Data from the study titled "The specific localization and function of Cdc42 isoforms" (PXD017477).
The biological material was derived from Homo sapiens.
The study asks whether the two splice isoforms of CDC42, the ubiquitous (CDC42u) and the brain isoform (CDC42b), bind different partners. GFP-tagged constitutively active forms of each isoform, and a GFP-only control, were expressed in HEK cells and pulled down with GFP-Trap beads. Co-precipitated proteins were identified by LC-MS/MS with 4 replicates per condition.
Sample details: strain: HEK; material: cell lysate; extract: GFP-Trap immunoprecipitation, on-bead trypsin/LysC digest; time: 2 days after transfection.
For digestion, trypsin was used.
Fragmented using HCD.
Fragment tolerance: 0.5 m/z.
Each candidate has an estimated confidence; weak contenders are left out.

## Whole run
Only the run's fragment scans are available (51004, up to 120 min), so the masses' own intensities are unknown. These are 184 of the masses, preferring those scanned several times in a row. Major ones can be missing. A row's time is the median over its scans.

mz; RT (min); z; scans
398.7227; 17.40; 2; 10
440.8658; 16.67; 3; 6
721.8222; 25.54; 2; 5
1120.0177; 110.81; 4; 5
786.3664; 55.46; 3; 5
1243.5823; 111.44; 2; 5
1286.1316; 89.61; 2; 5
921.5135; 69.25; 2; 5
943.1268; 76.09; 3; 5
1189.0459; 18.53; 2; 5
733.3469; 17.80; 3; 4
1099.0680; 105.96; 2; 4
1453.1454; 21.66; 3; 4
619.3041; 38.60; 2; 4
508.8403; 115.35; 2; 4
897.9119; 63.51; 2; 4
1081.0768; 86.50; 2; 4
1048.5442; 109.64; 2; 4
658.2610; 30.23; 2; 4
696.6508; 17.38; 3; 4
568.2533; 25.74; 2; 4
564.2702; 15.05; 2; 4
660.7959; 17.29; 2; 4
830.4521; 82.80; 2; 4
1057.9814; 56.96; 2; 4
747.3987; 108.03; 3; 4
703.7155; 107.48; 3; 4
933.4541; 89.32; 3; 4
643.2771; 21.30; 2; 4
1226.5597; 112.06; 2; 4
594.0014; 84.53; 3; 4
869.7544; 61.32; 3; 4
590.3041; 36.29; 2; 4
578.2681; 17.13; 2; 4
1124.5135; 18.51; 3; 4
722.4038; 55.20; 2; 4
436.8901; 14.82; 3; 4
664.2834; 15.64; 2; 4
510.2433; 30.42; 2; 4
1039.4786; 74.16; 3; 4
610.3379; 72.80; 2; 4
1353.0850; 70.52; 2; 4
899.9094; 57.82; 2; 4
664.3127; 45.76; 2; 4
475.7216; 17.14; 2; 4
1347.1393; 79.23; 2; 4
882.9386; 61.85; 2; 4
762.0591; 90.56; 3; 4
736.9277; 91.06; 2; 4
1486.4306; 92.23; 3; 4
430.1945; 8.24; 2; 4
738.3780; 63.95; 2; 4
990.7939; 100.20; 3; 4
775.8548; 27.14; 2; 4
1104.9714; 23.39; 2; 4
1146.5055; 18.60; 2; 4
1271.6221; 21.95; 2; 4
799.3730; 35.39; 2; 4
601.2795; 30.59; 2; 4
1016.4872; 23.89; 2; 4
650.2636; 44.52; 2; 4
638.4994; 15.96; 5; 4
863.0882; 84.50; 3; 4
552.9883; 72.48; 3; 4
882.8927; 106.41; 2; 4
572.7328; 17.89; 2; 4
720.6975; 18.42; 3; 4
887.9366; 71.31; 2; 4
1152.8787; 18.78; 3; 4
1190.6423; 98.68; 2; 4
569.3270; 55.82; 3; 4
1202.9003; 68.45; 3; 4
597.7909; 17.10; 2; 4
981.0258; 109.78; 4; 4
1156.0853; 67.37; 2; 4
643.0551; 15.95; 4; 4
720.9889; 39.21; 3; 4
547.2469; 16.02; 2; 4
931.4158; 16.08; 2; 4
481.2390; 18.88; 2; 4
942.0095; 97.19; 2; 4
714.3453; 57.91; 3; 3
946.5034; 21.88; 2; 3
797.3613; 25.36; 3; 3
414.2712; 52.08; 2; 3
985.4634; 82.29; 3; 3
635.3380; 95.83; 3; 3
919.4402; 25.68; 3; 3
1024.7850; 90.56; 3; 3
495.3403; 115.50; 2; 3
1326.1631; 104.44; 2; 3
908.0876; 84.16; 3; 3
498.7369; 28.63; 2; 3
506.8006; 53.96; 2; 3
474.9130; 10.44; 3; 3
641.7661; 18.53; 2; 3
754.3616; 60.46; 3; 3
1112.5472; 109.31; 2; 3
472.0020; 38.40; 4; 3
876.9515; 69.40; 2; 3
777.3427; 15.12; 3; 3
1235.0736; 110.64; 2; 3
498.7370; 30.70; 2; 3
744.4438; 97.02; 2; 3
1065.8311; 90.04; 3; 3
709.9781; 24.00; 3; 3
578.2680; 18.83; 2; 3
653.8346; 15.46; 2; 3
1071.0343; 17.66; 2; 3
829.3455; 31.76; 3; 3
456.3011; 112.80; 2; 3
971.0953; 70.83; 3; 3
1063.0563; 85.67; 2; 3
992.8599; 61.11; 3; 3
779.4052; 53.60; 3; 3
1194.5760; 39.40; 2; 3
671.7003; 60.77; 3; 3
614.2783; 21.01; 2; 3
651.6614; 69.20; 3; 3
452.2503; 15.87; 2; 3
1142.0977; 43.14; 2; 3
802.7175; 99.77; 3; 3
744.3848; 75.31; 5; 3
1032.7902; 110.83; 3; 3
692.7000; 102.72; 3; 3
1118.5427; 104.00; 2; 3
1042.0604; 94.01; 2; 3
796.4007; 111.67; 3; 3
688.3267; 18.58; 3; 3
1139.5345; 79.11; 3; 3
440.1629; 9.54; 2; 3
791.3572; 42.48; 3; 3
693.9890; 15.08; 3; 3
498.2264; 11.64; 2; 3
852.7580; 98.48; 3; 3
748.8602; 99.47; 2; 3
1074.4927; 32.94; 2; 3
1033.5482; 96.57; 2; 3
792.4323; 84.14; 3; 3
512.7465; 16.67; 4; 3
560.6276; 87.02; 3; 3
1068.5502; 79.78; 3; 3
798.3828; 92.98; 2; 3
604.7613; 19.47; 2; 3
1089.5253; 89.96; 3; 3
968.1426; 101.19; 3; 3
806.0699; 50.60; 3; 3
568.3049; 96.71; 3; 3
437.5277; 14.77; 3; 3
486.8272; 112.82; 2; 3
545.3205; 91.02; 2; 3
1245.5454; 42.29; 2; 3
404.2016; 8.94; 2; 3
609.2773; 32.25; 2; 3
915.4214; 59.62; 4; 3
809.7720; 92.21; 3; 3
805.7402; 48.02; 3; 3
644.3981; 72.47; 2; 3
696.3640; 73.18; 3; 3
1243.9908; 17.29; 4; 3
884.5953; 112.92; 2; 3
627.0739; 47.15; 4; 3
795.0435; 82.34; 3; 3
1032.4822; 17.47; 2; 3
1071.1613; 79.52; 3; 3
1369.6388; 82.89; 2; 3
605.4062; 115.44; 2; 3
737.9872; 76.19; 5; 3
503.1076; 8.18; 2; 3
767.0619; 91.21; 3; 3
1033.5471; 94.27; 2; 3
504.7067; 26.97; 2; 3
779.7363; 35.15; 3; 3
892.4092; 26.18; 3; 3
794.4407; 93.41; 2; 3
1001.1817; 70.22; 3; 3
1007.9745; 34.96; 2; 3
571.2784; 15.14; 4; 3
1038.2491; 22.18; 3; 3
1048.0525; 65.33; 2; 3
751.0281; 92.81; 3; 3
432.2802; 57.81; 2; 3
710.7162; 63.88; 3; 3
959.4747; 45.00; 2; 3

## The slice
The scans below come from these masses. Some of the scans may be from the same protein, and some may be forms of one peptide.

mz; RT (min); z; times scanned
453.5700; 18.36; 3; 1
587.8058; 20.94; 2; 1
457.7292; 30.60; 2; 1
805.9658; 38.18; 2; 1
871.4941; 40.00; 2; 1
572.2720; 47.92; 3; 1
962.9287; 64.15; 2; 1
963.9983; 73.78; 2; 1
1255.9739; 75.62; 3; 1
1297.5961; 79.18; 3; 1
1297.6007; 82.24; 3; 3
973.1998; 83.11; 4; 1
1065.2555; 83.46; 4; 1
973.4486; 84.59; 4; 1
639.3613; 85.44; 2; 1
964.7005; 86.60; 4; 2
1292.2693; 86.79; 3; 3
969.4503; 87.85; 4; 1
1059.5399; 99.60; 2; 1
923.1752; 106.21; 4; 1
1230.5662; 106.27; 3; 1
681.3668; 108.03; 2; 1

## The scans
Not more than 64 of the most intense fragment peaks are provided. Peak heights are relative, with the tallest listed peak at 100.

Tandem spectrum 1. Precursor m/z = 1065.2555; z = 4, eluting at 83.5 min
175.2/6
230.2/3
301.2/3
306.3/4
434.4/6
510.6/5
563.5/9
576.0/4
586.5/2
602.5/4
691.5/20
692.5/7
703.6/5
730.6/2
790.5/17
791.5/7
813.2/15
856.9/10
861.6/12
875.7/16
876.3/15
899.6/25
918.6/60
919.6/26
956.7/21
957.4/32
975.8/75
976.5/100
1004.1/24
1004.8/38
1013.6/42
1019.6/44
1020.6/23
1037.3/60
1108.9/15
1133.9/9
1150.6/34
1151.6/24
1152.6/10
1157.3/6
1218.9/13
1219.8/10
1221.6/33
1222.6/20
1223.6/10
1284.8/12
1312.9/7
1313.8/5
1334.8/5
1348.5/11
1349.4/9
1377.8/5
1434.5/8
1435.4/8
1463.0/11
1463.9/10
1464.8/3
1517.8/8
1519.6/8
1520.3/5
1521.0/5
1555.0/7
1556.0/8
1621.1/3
Sequence: IDRTMIGEPMNFVHLTHIGSGEMGAGDGLAMTGAVQEQMR
Reliability: very high
From: CDC42 small effector protein 1 (CDC42SE1, Q9NRR8)
Fragment ions:
* 976.5 = y19++
* 975.8 = b28+++
* 1037.3 = b30+++
* 918.6 = y8
* 1019.6 = y9
* 1013.6 = b9
* 1004.8 = y20++
* 1150.6 = y10
* 1221.6 = y11
* 919.6 = y8 13C
* 1151.6 = y10 13C
* 1020.6 = y9 13C
* 956.7 = b27+++
* 1222.6 = y11 13C
* 691.5 = y5
* 790.5 = y6
* 875.7 = b24+++
* 1218.9 = b22++
* 861.6 = y7
* 1348.5 = b25++
* 1463.0 = b28++
* 856.9 = b23+++
* 1133.9 = y23++
* 563.5 = y4
* 1434.5 = b27++
* 1519.6 = b29++
* 1555.0 = b30++
* 1312.9 = b24++
* 692.5 = y5 13C
* 791.5 = y6 13C
* 175.2 = y1
* 434.4 = y3
* 703.6 = b12++
* 510.6 = y9++
* 1334.8 = y12
* 576.0 = y10++
* 306.3 = y2
* 730.6 = b6

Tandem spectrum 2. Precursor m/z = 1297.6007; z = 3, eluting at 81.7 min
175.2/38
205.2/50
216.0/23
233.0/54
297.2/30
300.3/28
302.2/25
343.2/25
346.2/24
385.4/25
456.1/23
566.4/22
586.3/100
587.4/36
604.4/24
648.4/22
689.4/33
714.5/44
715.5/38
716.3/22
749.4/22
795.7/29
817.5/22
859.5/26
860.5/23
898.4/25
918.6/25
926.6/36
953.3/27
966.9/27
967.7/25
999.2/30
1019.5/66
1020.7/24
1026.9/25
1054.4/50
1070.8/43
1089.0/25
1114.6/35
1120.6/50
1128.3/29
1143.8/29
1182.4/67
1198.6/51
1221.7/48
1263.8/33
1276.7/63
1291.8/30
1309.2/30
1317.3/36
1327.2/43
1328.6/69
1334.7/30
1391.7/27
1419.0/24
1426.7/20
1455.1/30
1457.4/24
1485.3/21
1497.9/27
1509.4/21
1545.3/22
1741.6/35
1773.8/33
Sequence: TMIGEPMNFVHLTHIGSGEM(ox)GAGDGLAMTGAVQEQMR via the M+1 peak
Reliability: low
Competing matches: TMIGEPM(ox)NFVHLTHIGSGEMGAGDGLAMTGAVQEQMR via the M+1 peak, very low
The doubt is over which residue is modified.
From: CDC42 small effector protein 1 (CDC42SE1, Q9NRR8)
Fragment ions, taking the likeliest candidate:
* 1182.4 = y34+++
* 1019.5 = y9
* 233.0 = b2
* 1120.6 = b10
* 205.2 = a2
* 1221.7 = y11
* 175.2 = y1
* 1317.3 = y26++
* 1263.8 = y36+++
* 1334.7 = y12
* 795.7 = b23+++
* 1391.7 = y13
* 1026.9 = b19++
* 1020.7 = y9 13C
* 346.2 = b3

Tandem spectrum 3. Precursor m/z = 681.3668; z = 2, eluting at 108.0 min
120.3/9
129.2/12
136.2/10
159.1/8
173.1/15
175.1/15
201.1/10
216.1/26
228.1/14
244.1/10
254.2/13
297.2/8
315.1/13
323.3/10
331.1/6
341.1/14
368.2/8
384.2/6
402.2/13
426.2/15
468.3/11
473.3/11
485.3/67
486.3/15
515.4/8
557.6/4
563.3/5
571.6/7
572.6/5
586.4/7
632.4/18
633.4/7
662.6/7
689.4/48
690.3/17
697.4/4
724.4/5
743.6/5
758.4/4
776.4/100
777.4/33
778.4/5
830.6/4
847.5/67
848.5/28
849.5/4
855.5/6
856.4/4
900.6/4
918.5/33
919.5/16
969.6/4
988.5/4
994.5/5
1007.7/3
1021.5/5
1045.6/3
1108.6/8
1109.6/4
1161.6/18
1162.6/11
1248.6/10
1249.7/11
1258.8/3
Sequence: ARRTTSSSGVSPR
Reliability: very high
From: Isoform 2 of DDB1- and CUL4-associated factor 10 (DCAF10, Q5QP82-2)
Fragment ions:
* 776.4 = y8
* 847.5 = b8
* 485.3 = b4
* 689.4 = y7
* 777.4 = y8 13C
* 848.5 = b8 13C
* 690.3 = y7 13C
* 486.3 = b4 13C
* 175.1 = y1
* 228.1 = b2
* 341.1 = y3-H2O
* 254.2 = y2-H2O
* 468.3 = b4-NH3
* 515.4 = y5
* 586.4 = b5
* 384.2 = b3
* 830.6 = b8-NH3
* 758.4 = y8-H2O

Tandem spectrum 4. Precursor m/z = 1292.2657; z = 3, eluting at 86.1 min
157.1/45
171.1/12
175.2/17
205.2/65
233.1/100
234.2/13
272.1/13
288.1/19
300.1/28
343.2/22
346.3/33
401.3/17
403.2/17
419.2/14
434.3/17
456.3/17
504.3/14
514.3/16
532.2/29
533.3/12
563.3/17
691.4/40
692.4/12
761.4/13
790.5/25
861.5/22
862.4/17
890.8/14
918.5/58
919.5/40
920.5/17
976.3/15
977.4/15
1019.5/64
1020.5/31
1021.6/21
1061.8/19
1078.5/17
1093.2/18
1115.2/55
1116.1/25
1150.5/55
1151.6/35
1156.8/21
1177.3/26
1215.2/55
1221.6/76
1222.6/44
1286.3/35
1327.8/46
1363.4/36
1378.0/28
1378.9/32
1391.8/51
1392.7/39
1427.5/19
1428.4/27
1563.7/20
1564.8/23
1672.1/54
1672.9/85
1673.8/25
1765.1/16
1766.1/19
Sequence: TMIGEPMNFVHLTHIGSGEMGAGDGLAMTGAVQEQMR via the M+1 peak
Reliability: very low
Competing matches: TMIGEPMN(deam)FVHLTHIGSGEMGAGDGLAMTGAVQEQMR, very low
The 1 Da shift has two readings: isotope or deamidation.
From: CDC42 small effector protein 1 (CDC42SE1, Q9NRR8), if the peptide is right
Fragment ions, taking the likeliest candidate:
* 233.1 = b2
* 1221.6 = y11
* 205.2 = a2
* 1019.5 = y9
* 918.5 = y8
* 1150.5 = y10
* 1115.2 = y32+++
* 1672.1 = y32++
* 1391.8 = y13
* 157.1 = y1-H2O
* 1222.6 = y11 13C
* 919.5 = y8 13C
* 691.4 = y5
* 1392.7 = y13 13C
* 1286.3 = precursor-H2O+++
* 1151.6 = y10 13C
* 346.3 = b3 or y5++
* 1020.5 = y9 13C
* 532.2 = b5
* 1378.0 = y27++
* 1428.4 = b28++
* 790.5 = y6
* 1564.8 = y15 13C
* 861.5 = y7
* 1563.7 = y15
* 288.1 = y2-H2O
* 1427.5 = y28++
* 434.3 = y3
* 563.3 = y4
* 175.2 = y1
* 403.2 = b4
* 514.3 = b5-H2O
* 1765.1 = y34++
* 976.3 = y19++
* 504.3 = a5
* 692.4 = y5 13C
* 533.3 = b5 13C

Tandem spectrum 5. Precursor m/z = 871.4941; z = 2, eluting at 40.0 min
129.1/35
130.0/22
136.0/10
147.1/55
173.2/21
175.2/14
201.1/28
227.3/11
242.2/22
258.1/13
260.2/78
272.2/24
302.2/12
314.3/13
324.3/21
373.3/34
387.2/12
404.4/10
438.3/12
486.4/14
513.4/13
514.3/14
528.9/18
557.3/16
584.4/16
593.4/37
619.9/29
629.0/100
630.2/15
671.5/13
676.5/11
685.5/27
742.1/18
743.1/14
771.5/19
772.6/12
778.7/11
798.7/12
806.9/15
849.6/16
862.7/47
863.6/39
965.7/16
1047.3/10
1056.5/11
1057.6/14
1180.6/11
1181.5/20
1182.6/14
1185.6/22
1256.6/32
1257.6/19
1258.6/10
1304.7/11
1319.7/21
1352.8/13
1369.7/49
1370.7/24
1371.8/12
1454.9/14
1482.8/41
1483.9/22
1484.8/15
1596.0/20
Sequence: TVLQDERQSQALILK
Reliability: very high
From: Nucleoporin NUP188 (NUP188, Q5SRE5)
Fragment ions:
* 629.0 = b11++
* 260.2 = y2
* 147.1 = y1
* 1369.7 = b12
* 862.7 = precursor-H2O++
* 1482.8 = b13
* 593.4 = y10++ or b10++
* 129.1 = y1-H2O
* 373.3 = y3
* 1256.6 = b11
* 201.1 = b2
* 685.5 = y6
* 1370.7 = b12 13C
* 1483.9 = b13 13C
* 242.2 = y2-H2O
* 1185.6 = b10 or y10
* 173.2 = a2
* 1596.0 = b14
* 1257.6 = b11 13C
* 771.5 = y13++
* 528.9 = y9++
* 742.1 = b13++
* 584.4 = y10-H2O++ or b10-H2O++
* 557.3 = b5
* 486.4 = y4
* 1057.6 = b9
* 314.3 = b3
* 387.2 = y7++
* 798.7 = b14++

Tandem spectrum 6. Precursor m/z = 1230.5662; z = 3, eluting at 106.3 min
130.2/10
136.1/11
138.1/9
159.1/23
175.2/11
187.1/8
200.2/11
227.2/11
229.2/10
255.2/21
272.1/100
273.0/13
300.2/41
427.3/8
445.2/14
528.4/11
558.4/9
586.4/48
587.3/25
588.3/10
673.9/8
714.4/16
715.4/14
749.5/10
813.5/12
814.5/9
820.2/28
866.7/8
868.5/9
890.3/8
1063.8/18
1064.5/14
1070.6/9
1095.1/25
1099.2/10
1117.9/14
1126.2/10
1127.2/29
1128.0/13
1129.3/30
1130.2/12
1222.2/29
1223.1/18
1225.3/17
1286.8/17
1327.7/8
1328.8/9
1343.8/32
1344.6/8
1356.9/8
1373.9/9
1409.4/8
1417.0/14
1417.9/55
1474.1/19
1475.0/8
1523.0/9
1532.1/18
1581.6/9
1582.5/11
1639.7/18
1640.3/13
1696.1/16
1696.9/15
Sequence: WILDTDIFNEWMNEEDYEVDENRKPVSFR
Reliability: very high
From: SWI/SNF complex subunit SMARCC1 (SMARCC1, Q92922)
Fragment ions:
* 272.1 = a2
* 300.2 = b2
* 1343.8 = y21++
* 1129.3 = y18++
* 1222.2 = y19++ or b19++
* 820.2 = y13++
* 159.1 = imm W
* 1474.1 = y23++
* 1639.7 = y26++
* 1063.8 = y17++
* 1286.8 = y20++
* 1696.1 = y27++
* 1417.0 = y22++
* 445.2 = y7++
* 136.1 = imm Y
* 528.4 = b4
* 175.2 = y1
* 1099.2 = b17-H2O++
* 1328.8 = y11-H2O
* 1581.6 = y25++
* 868.5 = y14-H2O++
* 673.9 = y11++

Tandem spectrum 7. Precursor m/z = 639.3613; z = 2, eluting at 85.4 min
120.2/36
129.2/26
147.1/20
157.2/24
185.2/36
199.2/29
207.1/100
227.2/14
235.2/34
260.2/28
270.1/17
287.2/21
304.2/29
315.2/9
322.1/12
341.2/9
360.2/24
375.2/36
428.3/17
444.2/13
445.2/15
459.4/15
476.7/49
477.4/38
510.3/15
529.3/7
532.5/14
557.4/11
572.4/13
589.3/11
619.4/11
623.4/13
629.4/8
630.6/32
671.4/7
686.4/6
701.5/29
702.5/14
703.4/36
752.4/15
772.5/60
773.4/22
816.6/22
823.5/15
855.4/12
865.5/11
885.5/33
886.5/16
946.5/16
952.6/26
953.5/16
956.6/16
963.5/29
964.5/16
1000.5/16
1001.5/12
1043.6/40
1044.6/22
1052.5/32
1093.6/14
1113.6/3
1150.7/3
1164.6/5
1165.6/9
Sequence: SFSALAELVAAAK
Reliability: very high
From: Conserved oligomeric Golgi complex subunit 2 (COG2, Q14746)
Fragment ions:
* 207.1 = a2
* 772.5 = y8
* 1043.6 = y11
* 375.2 = b4-H2O
* 120.2 = imm F
* 235.2 = b2
* 885.5 = y9
* 630.6 = precursor-H2O++
* 304.2 = b3-H2O
* 701.5 = y7
* 129.2 = y1-H2O
* 360.2 = y4
* 1044.6 = y11 13C
* 773.4 = y8 13C
* 147.1 = y1
* 956.6 = y10
* 886.5 = y9 13C
* 459.4 = y5
* 702.5 = y7 13C
* 572.4 = y6
* 322.1 = b3
* 1113.6 = b12-H2O

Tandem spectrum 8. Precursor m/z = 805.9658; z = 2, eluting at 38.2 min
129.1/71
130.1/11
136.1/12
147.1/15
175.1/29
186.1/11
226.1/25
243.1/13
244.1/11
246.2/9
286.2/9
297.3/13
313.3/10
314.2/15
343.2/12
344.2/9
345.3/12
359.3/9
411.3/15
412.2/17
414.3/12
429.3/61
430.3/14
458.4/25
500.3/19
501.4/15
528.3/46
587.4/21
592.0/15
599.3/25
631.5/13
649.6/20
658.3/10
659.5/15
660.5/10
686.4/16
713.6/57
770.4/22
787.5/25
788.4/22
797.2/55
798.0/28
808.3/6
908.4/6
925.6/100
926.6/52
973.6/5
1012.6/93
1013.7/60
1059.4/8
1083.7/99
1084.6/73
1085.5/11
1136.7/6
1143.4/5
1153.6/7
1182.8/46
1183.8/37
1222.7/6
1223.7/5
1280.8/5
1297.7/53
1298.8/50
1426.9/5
Sequence: ANKDVASPLKELGLR
Reliability: very high
From: Nucleoporin NUP188 (NUP188, Q5SRE5)
Fragment ions:
* 925.6 = y8
* 1083.7 = y10
* 1012.6 = y9
* 1084.6 = y10 13C
* 429.3 = b4
* 1013.7 = y9 13C
* 713.6 = y13++
* 797.2 = precursor-H2O++
* 1297.7 = y12
* 926.6 = y8 13C
* 1298.8 = y12 13C
* 528.3 = b5
* 1182.8 = y11
* 1183.8 = y11 13C
* 175.1 = y1
* 458.4 = y4
* 599.3 = b6
* 770.4 = y14++
* 587.4 = y5
* 649.6 = y12++
* 500.3 = a5
* 412.2 = b4-NH3
* 686.4 = b7
* 592.0 = y11++
* 314.2 = b3
* 411.3 = b4-H2O
* 430.3 = b4 13C
* 297.3 = b3-NH3
* 345.3 = y3
* 186.1 = b2
* 658.3 = a7
* 286.2 = a3
* 1153.6 = b11
* 1136.7 = b11-NH3
* 908.4 = y8-NH3
* 1280.8 = y12-NH3

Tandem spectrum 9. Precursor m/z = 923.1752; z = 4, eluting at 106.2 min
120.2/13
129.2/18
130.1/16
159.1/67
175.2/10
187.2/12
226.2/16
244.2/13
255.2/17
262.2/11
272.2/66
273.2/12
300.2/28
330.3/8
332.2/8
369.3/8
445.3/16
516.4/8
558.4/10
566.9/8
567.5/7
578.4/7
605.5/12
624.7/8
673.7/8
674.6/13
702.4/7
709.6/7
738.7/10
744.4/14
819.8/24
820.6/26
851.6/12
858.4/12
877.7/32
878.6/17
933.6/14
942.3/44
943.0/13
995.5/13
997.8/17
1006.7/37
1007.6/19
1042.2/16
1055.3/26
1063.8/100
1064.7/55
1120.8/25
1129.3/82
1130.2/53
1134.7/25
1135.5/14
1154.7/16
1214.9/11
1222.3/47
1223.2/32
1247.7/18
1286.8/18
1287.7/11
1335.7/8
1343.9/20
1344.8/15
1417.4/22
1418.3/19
Same neutral mass as scan 6, at another charge and at about the same time. Shared peaks include that scan's y1, y7++, y11++, y17++, y18++, y20++, y21++ and y22++.
Sequence: WILDTDIFNEWMNEEDYEVDENRKPVSFR
Reliability: very high
From: SWI/SNF complex subunit SMARCC1 (SMARCC1, Q92922)
Fragment ions:
* 1063.8 = y17++
* 1129.3 = y18++
* 159.1 = imm W
* 272.2 = a2
* 1222.3 = y19++ or b19++
* 942.3 = y15++
* 1006.7 = y16++
* 877.7 = y14++
* 300.2 = b2
* 1417.4 = y22++
* 1343.9 = y21++
* 1286.8 = y20++
* 1247.7 = y10 or b10
* 997.8 = y16-H2O++
* 445.3 = y7++
* 744.4 = b6
* 120.2 = imm F
* 605.5 = y5
* 858.4 = y20+++
* 738.7 = y12++
* 175.2 = y1
* 566.9 = y9++
* 673.7 = y11++
* 709.6 = y17+++

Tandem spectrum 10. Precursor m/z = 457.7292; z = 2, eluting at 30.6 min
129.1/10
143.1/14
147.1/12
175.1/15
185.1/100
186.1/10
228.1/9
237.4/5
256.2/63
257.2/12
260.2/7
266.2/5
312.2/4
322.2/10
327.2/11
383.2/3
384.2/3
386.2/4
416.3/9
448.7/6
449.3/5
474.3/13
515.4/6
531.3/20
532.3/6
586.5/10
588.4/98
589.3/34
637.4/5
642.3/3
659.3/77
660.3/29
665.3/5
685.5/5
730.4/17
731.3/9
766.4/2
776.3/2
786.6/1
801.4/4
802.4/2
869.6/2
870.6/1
Sequence: [+42.0106]-AAAAGGPCVR
Reliability: high
From: Nucleoporin NUP188 (NUP188, Q5SRE5)
Fragment ions:
* 185.1 = b2
* 588.4 = y6
* 659.3 = y7
* 256.2 = b3
* 589.3 = y6 13C
* 660.3 = y7 13C
* 531.3 = y5
* 730.4 = y8
* 175.1 = y1
* 474.3 = y4
* 327.2 = b4
* 228.1 = a3
* 731.3 = y8 13C
* 448.7 = precursor-H2O++
* 532.3 = y5 13C
* 266.2 = y5++
* 801.4 = y9
* 384.2 = b5
* 642.3 = y7-NH3
* 802.4 = y9 13C

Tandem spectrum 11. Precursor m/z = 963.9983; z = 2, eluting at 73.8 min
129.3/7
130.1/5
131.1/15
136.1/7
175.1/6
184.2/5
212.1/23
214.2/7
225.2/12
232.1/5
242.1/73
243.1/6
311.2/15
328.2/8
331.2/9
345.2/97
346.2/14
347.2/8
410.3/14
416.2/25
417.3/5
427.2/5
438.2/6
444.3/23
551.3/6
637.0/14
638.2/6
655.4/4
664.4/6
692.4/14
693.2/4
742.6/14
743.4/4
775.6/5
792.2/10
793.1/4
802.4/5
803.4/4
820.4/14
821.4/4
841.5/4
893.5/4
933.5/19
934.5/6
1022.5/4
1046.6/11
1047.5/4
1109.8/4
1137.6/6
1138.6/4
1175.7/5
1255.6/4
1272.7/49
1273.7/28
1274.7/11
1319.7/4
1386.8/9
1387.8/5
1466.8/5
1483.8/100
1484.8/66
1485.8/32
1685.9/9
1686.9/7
Sequence: LQCVPNPELLQTEDSLK
Reliability: high
From: Protein VAC14 homolog (VAC14, Q08AM6)
Fragment ions:
* 1483.8 = y13
* 345.2 = b3
* 242.1 = b2
* 1484.8 = y13 13C
* 1272.7 = y11
* 1273.7 = y11 13C
* 416.2 = a4
* 444.3 = b4
* 933.5 = y8
* 742.6 = y13++
* 820.4 = y7
* 637.0 = y11++
* 692.4 = y6
* 225.2 = b2-NH3
* 1046.6 = y9
* 792.2 = y14++
* 1685.9 = y15
* 1386.8 = y12
* 328.2 = b3-NH3
* 347.2 = y3
* 1686.9 = y15 13C
* 214.2 = a2
* 129.3 = y1-H2O
* 934.5 = y8 13C
* 1466.8 = y13-NH3
* 1175.7 = y10
* 802.4 = y7-H2O
* 427.2 = b4-NH3
* 1387.8 = y12 13C
* 1255.6 = y11-NH3
* 1047.5 = y9 13C
* 821.4 = y7 13C
* 1319.7 = b12-NH3
* 655.4 = b6
* 693.2 = y6 13C

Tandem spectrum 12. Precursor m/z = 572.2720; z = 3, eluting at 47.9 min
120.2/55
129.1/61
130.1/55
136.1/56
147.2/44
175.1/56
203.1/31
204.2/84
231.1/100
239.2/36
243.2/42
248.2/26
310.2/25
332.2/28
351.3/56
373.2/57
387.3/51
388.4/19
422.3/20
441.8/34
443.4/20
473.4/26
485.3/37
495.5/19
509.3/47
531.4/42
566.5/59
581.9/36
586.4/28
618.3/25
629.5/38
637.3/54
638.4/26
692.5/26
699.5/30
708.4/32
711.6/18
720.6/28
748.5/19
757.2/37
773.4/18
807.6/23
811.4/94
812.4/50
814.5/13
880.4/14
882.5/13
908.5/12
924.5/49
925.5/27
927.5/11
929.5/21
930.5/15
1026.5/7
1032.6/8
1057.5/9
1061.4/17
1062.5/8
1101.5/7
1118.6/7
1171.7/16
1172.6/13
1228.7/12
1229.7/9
Sequence: QFNYTHICAGASAFGK
Reliability: high
From: Electron transfer flavoprotein subunit alpha, mitochondrial (ETFA, P13804)
Fragment ions:
* 811.4 = y9
* 204.2 = y2
* 129.1 = y1-H2O
* 566.5 = precursor-H2O+++
* 373.2 = b3-NH3
* 351.3 = y3
* 136.1 = imm Y
* 120.2 = imm F
* 637.3 = y7
* 812.4 = y9 13C
* 924.5 = y10
* 509.3 = y5
* 147.2 = y1
* 531.4 = y11++
* 581.9 = y12++
* 708.4 = y8
* 720.6 = y14++
* 925.5 = y10 13C
* 638.4 = y7 13C
* 248.2 = a2
* 422.3 = y4
* 495.5 = b8-H2O++
* 773.4 = b6-H2O
* 1061.4 = y11
* 1062.5 = y11 13C
* 1118.6 = b10-NH3

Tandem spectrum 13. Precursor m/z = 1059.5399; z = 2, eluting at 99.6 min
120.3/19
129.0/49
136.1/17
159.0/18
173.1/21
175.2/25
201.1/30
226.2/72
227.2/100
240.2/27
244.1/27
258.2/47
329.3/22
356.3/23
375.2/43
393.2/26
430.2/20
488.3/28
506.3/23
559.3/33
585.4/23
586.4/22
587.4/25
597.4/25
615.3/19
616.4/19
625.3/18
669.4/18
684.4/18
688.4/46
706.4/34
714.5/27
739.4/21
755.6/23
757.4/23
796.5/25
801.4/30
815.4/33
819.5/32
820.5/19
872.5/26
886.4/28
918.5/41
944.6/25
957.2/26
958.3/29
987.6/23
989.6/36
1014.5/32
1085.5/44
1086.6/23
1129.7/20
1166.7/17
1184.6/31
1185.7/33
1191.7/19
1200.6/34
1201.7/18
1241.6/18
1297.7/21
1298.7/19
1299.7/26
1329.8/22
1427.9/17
Relative to scan 7, this peptide measures about 840.36 Da heavier. Shifted by that mass: scan 7's y1 to 987.6 (y9 here), y4 to 1200.6 (y12 here), y5 to 1299.7 (y13 here).
Sequence: SFSALAELVAAAKDQATAEQP
Reliability: high
From: Conserved oligomeric Golgi complex subunit 2 (COG2, Q14746)
Fragment ions:
* 227.2 = y2-NH3
* 226.2 = y2-H2O
* 688.4 = b7-H2O
* 375.2 = b4-H2O
* 918.5 = b9
* 989.6 = b10
* 1200.6 = y12
* 706.4 = b7
* 559.3 = b6-H2O
* 819.5 = b8
* 801.4 = b8-H2O
* 488.3 = b5-H2O
* 244.1 = y2
* 393.2 = b4
* 1299.7 = y13
* 506.3 = b5
* 987.6 = y9
* 356.3 = y3-NH3
* 1129.7 = y11
* 820.5 = b8 13C
* 616.4 = y6
* 1201.7 = y12 13C

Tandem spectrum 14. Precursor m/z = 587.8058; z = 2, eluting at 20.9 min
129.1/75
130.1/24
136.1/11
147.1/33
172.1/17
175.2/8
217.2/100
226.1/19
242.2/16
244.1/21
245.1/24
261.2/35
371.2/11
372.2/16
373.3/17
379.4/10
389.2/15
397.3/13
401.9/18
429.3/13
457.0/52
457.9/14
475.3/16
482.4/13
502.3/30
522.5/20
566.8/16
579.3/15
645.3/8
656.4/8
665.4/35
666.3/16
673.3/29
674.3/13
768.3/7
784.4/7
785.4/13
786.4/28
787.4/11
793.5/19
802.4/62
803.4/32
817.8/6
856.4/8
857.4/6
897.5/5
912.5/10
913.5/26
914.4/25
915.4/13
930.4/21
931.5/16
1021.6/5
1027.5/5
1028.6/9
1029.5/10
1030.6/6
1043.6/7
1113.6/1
Sequence: MLQHYLQNK
Reliability: very high
From: Nucleoporin NUP188 (NUP188, Q5SRE5)
Fragment ions:
* 217.2 = a2
* 129.1 = y1-H2O
* 802.4 = y6
* 665.4 = y5
* 261.2 = y2
* 147.1 = y1
* 803.4 = y6 13C
* 502.3 = y4
* 673.3 = b5
* 786.4 = b6
* 913.5 = y7-NH3
* 245.1 = b2
* 930.4 = y7
* 244.1 = y2-NH3
* 522.5 = y8++
* 401.9 = y6++
* 373.3 = b3
* 372.2 = y3-NH3
* 666.3 = y5 13C
* 389.2 = y3
* 674.3 = b5 13C
* 785.4 = y6-NH3
* 371.2 = y3-H2O
* 787.4 = b6 13C
* 136.1 = imm Y
* 912.5 = y7-H2O
* 1028.6 = b8
* 656.4 = b5-NH3
* 768.3 = b6-H2O
* 1043.6 = y8
* 784.4 = y6-H2O
* 897.5 = b7-NH3

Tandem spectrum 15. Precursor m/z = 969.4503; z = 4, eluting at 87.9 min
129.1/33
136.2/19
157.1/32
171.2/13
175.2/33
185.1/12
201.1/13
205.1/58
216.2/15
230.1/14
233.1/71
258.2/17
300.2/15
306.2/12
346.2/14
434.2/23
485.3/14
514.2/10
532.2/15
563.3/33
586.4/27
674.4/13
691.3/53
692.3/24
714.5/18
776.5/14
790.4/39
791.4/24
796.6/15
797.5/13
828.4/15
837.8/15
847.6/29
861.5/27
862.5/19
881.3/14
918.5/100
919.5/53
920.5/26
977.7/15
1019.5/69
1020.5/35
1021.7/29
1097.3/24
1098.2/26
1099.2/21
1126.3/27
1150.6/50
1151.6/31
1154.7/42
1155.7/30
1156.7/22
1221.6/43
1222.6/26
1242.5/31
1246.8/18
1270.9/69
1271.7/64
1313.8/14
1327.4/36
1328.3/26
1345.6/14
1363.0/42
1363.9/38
Sequence: TMIGEPMNFVHLTHIGSGEMGAGDGLAMTGAVQEQMR via the M+1 peak
Reliability: low
Competing matches: TMIGEPMN(deam)FVHLTHIGSGEMGAGDGLAMTGAVQEQMR, very low
From: CDC42 small effector protein 1 (CDC42SE1, Q9NRR8), if the peptide is right
Fragment ions, taking the likeliest candidate:
* 918.5 = y8
* 233.1 = b2
* 1270.9 = b25++
* 1019.5 = y9
* 205.1 = a2
* 691.3 = y5
* 919.5 = y8 13C
* 1150.6 = y10
* 1221.6 = y11
* 1363.0 = b27++
* 790.4 = y6
* 1327.4 = b26++
* 1020.5 = y9 13C
* 563.3 = y4
* 175.2 = y1
* 1151.6 = y10 13C
* 1242.5 = b24++
* 847.6 = b25+++
* 861.5 = y7
* 1222.6 = y11 13C
* 791.4 = y6 13C
* 692.3 = y5 13C
* 434.2 = y3
* 862.5 = y7 13C
* 532.2 = b5
* 346.2 = b3
* 674.4 = y5-NH3
* 306.2 = y2
* 514.2 = b5-H2O

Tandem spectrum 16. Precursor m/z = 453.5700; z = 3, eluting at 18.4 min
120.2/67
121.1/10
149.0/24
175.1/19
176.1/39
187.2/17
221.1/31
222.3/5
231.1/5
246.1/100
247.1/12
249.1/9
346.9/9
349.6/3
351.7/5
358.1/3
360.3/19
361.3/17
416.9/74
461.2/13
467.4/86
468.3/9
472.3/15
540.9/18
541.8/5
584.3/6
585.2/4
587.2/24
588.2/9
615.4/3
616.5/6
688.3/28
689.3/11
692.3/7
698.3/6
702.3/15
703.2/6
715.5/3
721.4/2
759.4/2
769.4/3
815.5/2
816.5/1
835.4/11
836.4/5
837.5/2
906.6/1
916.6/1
Sequence: VYYTLEESKAR
Reliability: very high
From: Alpha-2,8-sialyltransferase 8F (ST8SIA6, P61647)
Fragment ions:
* 246.1 = y2
* 467.4 = y8++
* 416.9 = y7++
* 360.3 = y6++
* 175.1 = y1
* 702.3 = y6-NH3
* 461.2 = y4
* 703.2 = y6-NH3 13C
* 231.1 = y4++
* 769.4 = b6
* 815.5 = y7-NH3
* 816.5 = y7-NH3 13C

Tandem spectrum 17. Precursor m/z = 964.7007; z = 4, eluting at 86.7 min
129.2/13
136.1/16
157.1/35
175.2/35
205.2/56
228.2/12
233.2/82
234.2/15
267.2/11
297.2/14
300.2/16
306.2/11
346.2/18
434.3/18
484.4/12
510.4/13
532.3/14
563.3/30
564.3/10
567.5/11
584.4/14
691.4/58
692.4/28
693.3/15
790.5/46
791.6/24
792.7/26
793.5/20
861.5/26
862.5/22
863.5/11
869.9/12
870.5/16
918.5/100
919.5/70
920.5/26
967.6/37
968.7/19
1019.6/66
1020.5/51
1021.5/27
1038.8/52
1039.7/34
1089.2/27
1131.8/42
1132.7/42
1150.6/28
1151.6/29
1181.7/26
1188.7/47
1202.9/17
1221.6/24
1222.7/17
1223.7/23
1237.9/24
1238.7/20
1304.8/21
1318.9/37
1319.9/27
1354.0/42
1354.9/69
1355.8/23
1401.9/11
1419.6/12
Sequence: TMIGEPMNFVHLTHIGSGEMGAGD(-h2o)GLAMTGAVQEQMR
Reliability: very low
Competing matches: TMIGEPMNFVHLTHIGSGE(-h2o)MGAGDGLAMTGAVQEQMR, very low; TMIGEPMNFVHLTHIGS(-h2o)GEMGAGDGLAMTGAVQEQMR, very low; TMIGEPMNFVHLT(-h2o)HIGSGEMGAGDGLAMTGAVQEQMR, very low
The doubt is over which residue is modified.
From: CDC42 small effector protein 1 (CDC42SE1, Q9NRR8), if the peptide is right
Fragment ions, taking the likeliest candidate:
* 918.5 = y8
* 233.2 = b2
* 919.5 = y8 13C
* 1019.6 = y9
* 691.4 = y5
* 205.2 = a2
* 1020.5 = y9 13C
* 790.5 = y6
* 1354.0 = b27++
* 967.6 = y19++
* 175.2 = y1
* 563.3 = y4
* 1150.6 = y10
* 692.4 = y5 13C
* 861.5 = y7
* 791.6 = y6 13C
* 1221.6 = y11
* 346.2 = b3
* 434.3 = y3
* 1222.7 = y11 13C
* 532.3 = b5
* 510.4 = y9++
* 1419.6 = b28++
* 306.2 = y2
* 564.3 = y4 13C

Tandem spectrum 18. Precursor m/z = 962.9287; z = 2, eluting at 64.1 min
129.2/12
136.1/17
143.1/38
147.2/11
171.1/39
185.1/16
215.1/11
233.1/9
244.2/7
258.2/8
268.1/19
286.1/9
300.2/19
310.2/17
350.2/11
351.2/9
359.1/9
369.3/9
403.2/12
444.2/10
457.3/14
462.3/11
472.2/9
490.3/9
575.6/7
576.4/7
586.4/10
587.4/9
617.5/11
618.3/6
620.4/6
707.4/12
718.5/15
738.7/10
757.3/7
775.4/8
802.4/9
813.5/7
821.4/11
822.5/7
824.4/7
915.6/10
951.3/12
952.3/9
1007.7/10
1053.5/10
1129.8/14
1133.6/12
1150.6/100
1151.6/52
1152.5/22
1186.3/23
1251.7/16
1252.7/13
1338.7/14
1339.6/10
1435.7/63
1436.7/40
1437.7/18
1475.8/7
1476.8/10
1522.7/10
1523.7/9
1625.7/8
Sequence: GLECSPSTPTMNSYFYK
Reliability: high
From: Protein VAC14 homolog (VAC14, Q08AM6)
Fragment ions:
* 1150.6 = y9
* 1435.7 = y12
* 1151.6 = y9 13C
* 1436.7 = y12 13C
* 171.1 = b2
* 143.1 = a2
* 300.2 = b3
* 136.1 = imm Y
* 310.2 = y2
* 1251.7 = y10
* 718.5 = y12++
* 457.3 = y3
* 1338.7 = y11
* 1252.7 = y10 13C
* 1133.6 = y9-NH3
* 403.2 = b4
* 707.4 = y5
* 129.2 = y1-H2O
* 147.2 = y1
* 462.3 = a5
* 821.4 = y6
* 1053.5 = y8
* 1339.6 = y11 13C
* 1522.7 = y13
* 472.2 = b5-H2O
* 490.3 = b5
* 1523.7 = y13 13C
* 1625.7 = y14
* 775.4 = b8
* 813.5 = y14++
* 575.6 = y9++
* 822.5 = y6 13C
* 757.3 = b8-H2O
* 620.4 = y4

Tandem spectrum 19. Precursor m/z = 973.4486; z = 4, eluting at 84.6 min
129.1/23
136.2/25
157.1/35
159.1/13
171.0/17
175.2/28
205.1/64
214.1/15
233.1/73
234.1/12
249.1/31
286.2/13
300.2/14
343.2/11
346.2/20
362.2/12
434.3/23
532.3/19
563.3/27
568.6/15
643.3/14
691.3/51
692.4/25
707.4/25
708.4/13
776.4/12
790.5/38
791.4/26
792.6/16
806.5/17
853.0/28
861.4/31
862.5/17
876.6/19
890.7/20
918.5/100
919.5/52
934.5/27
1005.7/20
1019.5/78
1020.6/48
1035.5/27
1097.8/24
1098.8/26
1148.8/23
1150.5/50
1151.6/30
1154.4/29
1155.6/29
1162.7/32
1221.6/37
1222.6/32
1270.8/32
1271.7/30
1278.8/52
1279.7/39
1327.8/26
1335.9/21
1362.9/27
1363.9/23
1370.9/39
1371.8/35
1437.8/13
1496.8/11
Sequence: TMIGEPMN(deam)FVHLTHIGSGEM(ox)GAGDGLAMTGAVQEQMR
Reliability: low
Competing matches: TMIGEPM(ox)N(deam)FVHLTHIGSGEMGAGDGLAMTGAVQEQMR, very low; TMIGEPMNFVHLTHIGSGEM(ox)GAGDGLAMTGAVQEQMR via the M+1 peak, very low
From: CDC42 small effector protein 1 (CDC42SE1, Q9NRR8)
Fragment ions, taking the likeliest candidate:
* 918.5 = y8
* 1019.5 = y9
* 233.1 = b2
* 205.1 = a2
* 1278.8 = b25++
* 919.5 = y8 13C
* 691.3 = y5
* 1150.5 = y10
* 1020.6 = y9 13C
* 1370.9 = b27++
* 790.5 = y6
* 1221.6 = y11
* 157.1 = y1-H2O
* 1222.6 = y11 13C
* 861.4 = y7
* 1151.6 = y10 13C
* 175.2 = y1
* 563.3 = y4
* 692.4 = y5 13C
* 434.3 = y3
* 1335.9 = b26++
* 890.7 = b16++ or b26+++
* 346.2 = b3
* 532.3 = b5
* 862.5 = y7 13C

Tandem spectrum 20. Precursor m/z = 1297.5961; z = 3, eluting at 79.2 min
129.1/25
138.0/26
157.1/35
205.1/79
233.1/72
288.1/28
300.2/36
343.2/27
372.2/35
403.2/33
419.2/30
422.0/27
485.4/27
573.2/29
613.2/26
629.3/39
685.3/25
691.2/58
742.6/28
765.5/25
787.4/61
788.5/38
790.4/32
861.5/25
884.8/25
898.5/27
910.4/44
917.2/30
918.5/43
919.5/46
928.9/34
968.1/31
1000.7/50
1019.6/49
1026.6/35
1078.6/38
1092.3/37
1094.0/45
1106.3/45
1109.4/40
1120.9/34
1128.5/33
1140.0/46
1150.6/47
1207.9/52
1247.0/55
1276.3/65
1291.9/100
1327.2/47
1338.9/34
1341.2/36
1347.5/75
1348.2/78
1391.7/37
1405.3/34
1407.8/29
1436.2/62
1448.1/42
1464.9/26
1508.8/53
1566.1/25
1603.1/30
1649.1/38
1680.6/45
Sequence: TMIGEPMNFVHLTHIGSGEM(ox)GAGDGLAMTGAVQEQMR via the M+1 peak
Reliability: moderate
Competing matches: TMIGEPMN(deam)FVHLTHIGSGEM(ox)GAGDGLAMTGAVQEQMR, very low
The 1 Da shift has two readings: isotope or deamidation.
From: CDC42 small effector protein 1 (CDC42SE1, Q9NRR8), if the peptide is right
Fragment ions, taking the likeliest candidate:
* 205.1 = a2
* 233.1 = b2
* 1436.2 = b28++
* 691.2 = y5
* 1508.8 = y29++
* 1019.6 = y9
* 1150.6 = y10
* 918.5 = y8
* 629.3 = b6
* 1391.7 = y13
* 157.1 = y1-H2O
* 1026.6 = b19++
* 403.2 = b4
* 1128.5 = b21++
* 790.4 = y6
* 288.1 = y2-H2O
* 861.5 = y7
* 1566.1 = y30++

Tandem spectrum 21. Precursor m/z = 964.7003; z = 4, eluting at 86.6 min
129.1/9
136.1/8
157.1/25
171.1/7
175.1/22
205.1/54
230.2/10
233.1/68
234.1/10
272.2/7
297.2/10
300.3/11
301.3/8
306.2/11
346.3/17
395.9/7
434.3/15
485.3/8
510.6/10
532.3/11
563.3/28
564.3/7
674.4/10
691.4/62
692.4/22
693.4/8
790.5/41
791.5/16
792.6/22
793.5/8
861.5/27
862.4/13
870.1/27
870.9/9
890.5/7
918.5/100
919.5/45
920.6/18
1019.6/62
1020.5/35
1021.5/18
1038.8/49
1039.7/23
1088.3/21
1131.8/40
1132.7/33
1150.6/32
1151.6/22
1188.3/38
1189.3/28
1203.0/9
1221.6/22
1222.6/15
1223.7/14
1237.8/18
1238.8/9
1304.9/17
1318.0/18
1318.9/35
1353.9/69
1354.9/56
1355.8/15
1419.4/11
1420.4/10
Sequence: TMIGEPMNFVHLTHIGSGEMGAGD(-h2o)GLAMTGAVQEQMR
Reliability: very low
Competing matches: TMIGEPMNFVHLTHIGSGE(-h2o)MGAGDGLAMTGAVQEQMR, very low; TMIGEPMNFVHLTHIGS(-h2o)GEMGAGDGLAMTGAVQEQMR, very low; TMIGEPMNFVHLT(-h2o)HIGSGEMGAGDGLAMTGAVQEQMR, very low
The doubt is over which residue is modified.
From: CDC42 small effector protein 1 (CDC42SE1, Q9NRR8), if the peptide is right
Fragment ions, taking the likeliest candidate:
* 918.5 = y8
* 1353.9 = b27++
* 233.1 = b2
* 1019.6 = y9
* 691.4 = y5
* 205.1 = a2
* 919.5 = y8 13C
* 790.5 = y6
* 1020.5 = y9 13C
* 1150.6 = y10
* 563.3 = y4
* 861.5 = y7
* 157.1 = y1-H2O
* 1151.6 = y10 13C
* 175.1 = y1
* 1221.6 = y11
* 692.4 = y5 13C
* 1318.0 = b26++
* 346.3 = b3
* 791.5 = y6 13C
* 1222.6 = y11 13C
* 434.3 = y3
* 862.4 = y7 13C
* 532.3 = b5
* 1419.4 = b28++
* 306.2 = y2
* 674.4 = y5-NH3
* 395.9 = y6++
* 564.3 = y4 13C

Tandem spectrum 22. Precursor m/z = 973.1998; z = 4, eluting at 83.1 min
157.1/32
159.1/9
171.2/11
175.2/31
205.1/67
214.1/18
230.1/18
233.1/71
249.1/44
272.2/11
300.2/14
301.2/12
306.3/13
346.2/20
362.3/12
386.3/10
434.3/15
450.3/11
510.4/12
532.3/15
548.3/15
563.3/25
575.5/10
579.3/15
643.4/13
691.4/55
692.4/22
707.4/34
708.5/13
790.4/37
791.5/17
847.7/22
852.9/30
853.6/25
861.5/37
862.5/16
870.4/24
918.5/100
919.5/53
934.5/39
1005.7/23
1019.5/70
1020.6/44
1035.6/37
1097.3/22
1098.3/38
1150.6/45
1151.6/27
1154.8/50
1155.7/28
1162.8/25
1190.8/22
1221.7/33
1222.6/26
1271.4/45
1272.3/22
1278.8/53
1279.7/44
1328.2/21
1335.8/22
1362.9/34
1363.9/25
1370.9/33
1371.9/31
Sequence: TMIGEPM(ox)NFVHLTHIGSGEMGAGDGLAMTGAVQEQMR
Reliability: low
Competing matches: TMIGEPMNFVHLTHIGSGEM(ox)GAGDGLAMTGAVQEQMR, very low; TM(ox)IGEPMNFVHLTHIGSGEMGAGDGLAMTGAVQEQMR, very low
The doubt is over which residue is modified.
From: CDC42 small effector protein 1 (CDC42SE1, Q9NRR8)
Fragment ions, taking the likeliest candidate:
* 918.5 = y8
* 233.1 = b2
* 1019.5 = y9
* 205.1 = a2
* 691.4 = y5
* 1278.8 = b25++
* 919.5 = y8 13C
* 1150.6 = y10
* 1020.6 = y9 13C
* 790.4 = y6
* 861.5 = y7
* 1221.7 = y11
* 1370.9 = b27++
* 157.1 = y1-H2O
* 175.2 = y1
* 852.9 = b25+++
* 1151.6 = y10 13C
* 1222.6 = y11 13C
* 563.3 = y4
* 692.4 = y5 13C
* 346.2 = b3
* 791.5 = y6 13C
* 862.5 = y7 13C
* 532.3 = b5
* 434.3 = y3
* 306.3 = y2

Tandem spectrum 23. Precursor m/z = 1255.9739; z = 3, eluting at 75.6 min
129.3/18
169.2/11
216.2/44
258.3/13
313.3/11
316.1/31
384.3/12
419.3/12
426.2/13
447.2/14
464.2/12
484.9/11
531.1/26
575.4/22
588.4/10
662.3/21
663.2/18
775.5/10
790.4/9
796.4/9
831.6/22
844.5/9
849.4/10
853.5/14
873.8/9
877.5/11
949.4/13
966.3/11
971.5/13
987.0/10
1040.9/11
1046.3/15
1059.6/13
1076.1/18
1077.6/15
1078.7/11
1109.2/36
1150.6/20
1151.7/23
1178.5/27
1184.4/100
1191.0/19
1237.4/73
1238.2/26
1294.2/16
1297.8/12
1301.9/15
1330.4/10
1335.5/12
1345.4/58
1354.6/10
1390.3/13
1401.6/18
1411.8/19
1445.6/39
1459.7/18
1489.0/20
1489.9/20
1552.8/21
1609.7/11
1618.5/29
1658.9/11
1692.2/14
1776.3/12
Sequence: SQPAFMQSSLSQ(deam)PSVVLSGTAIHNFPTVQHQELAK
Reliability: low
Competing matches: SQPAFMQSSLSQPSVVLSGTAIHN(deam)FPTVQHQELAK, very low
The doubt is over which residue is modified.
From: Protein PRRC2C (PRRC2C, Q9Y520), if the peptide is right
Fragment ions, taking the likeliest candidate:
* 1184.4 = y33+++
* 1237.4 = y23++
* 1345.4 = y25++
* 216.2 = b2
* 1445.6 = y27++
* 1109.2 = b22++
* 1618.5 = y30++
* 831.6 = y14++
* 662.3 = b6
* 1552.8 = y29++
* 1150.6 = y10
* 1489.0 = y28++
* 1411.8 = y12
* 1459.7 = b14-H2O
* 1401.6 = y26++
* 1077.6 = b10
* 1046.3 = y19++
* 1301.9 = y24++
* 853.5 = y7
* 1692.2 = y31++
* 1059.6 = b10-H2O
* 384.3 = b4
* 1297.8 = y11
* 1776.3 = y33++
* 877.5 = b8
* 1078.7 = b10 13C
* 849.4 = a8
* 588.4 = y5
* 790.4 = b7

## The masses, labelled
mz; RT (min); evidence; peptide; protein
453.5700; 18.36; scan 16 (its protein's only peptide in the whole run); VYYTLEESKAR; ST8SIA6 (rests on one peptide)
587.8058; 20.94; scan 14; MLQHYLQNK; NUP188
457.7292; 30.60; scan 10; [+42.0106]-AAAAGGPCVR; NUP188
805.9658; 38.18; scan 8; ANKDVASPLKELGLR; NUP188
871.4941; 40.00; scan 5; TVLQDERQSQALILK; NUP188
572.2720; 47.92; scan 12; QFNYTHICAGASAFGK; ETFA
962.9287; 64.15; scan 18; GLECSPSTPTMNSYFYK; VAC14
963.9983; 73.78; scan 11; LQCVPNPELLQTEDSLK; VAC14
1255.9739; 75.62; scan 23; SQPAFMQSSLSQ(deam)PSVVLSGTAIHNFPTVQHQELAK (uncertain); PRRC2C, if the peptide is right
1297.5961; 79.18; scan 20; TMIGEPMNFVHLTHIGSGEM(ox)GAGDGLAMTGAVQEQMR via the M+1 peak (uncertain); CDC42SE1, if the peptide is right
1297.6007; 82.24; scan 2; TMIGEPMNFVHLTHIGSGEM(ox)GAGDGLAMTGAVQEQMR via the M+1 peak (site uncertain); CDC42SE1
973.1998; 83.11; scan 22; TMIGEPM(ox)NFVHLTHIGSGEMGAGDGLAMTGAVQEQMR (site uncertain); CDC42SE1
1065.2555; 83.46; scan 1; IDRTMIGEPMNFVHLTHIGSGEMGAGDGLAMTGAVQEQMR; CDC42SE1
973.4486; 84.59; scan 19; TMIGEPMN(deam)FVHLTHIGSGEM(ox)GAGDGLAMTGAVQEQMR (modification uncertain); CDC42SE1
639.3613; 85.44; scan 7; SFSALAELVAAAK; COG2
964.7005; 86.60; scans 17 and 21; TMIGEPMNFVHLTHIGSGEMGAGD(-h2o)GLAMTGAVQEQMR (only a guess); CDC42SE1, if the peptide is right
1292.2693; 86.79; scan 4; TMIGEPMNFVHLTHIGSGEMGAGDGLAMTGAVQEQMR via the M+1 peak (only a guess); CDC42SE1, if the peptide is right
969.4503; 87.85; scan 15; TMIGEPMNFVHLTHIGSGEMGAGDGLAMTGAVQEQMR via the M+1 peak (only a guess); CDC42SE1, if the peptide is right
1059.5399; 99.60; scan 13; SFSALAELVAAAKDQATAEQP; COG2
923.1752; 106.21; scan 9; WILDTDIFNEWMNEEDYEVDENRKPVSFR; SMARCC1
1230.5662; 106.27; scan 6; WILDTDIFNEWMNEEDYEVDENRKPVSFR; SMARCC1
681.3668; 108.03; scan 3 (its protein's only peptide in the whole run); ARRTTSSSGVSPR; DCAF10 (rests on one peptide)

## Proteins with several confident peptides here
- Scans 1, 2, 19 and 22: 2 peptides of CDC42 small effector protein 1 (CDC42SE1, Q9NRR8). These scans cover residues 25-64 of its 79 residues. Scans 4, 15, 17, 20 and 21 may belong here too.
- Scans 5, 8, 10 and 14: 4 peptides of Nucleoporin NUP188 (NUP188, Q5SRE5). These scans cover residues 2-11, 63-77, 110-124 and 1497-1505 of its 1749 residues.
- Scans 7 and 13: 2 peptides of Conserved oligomeric Golgi complex subunit 2 (COG2, Q14746). These scans cover residues 718-738 of its 738 residues.
- Scans 11 and 18: 2 peptides of Protein VAC14 homolog (VAC14, Q08AM6). These scans cover residues 513-529 and 717-733 of its 782 residues.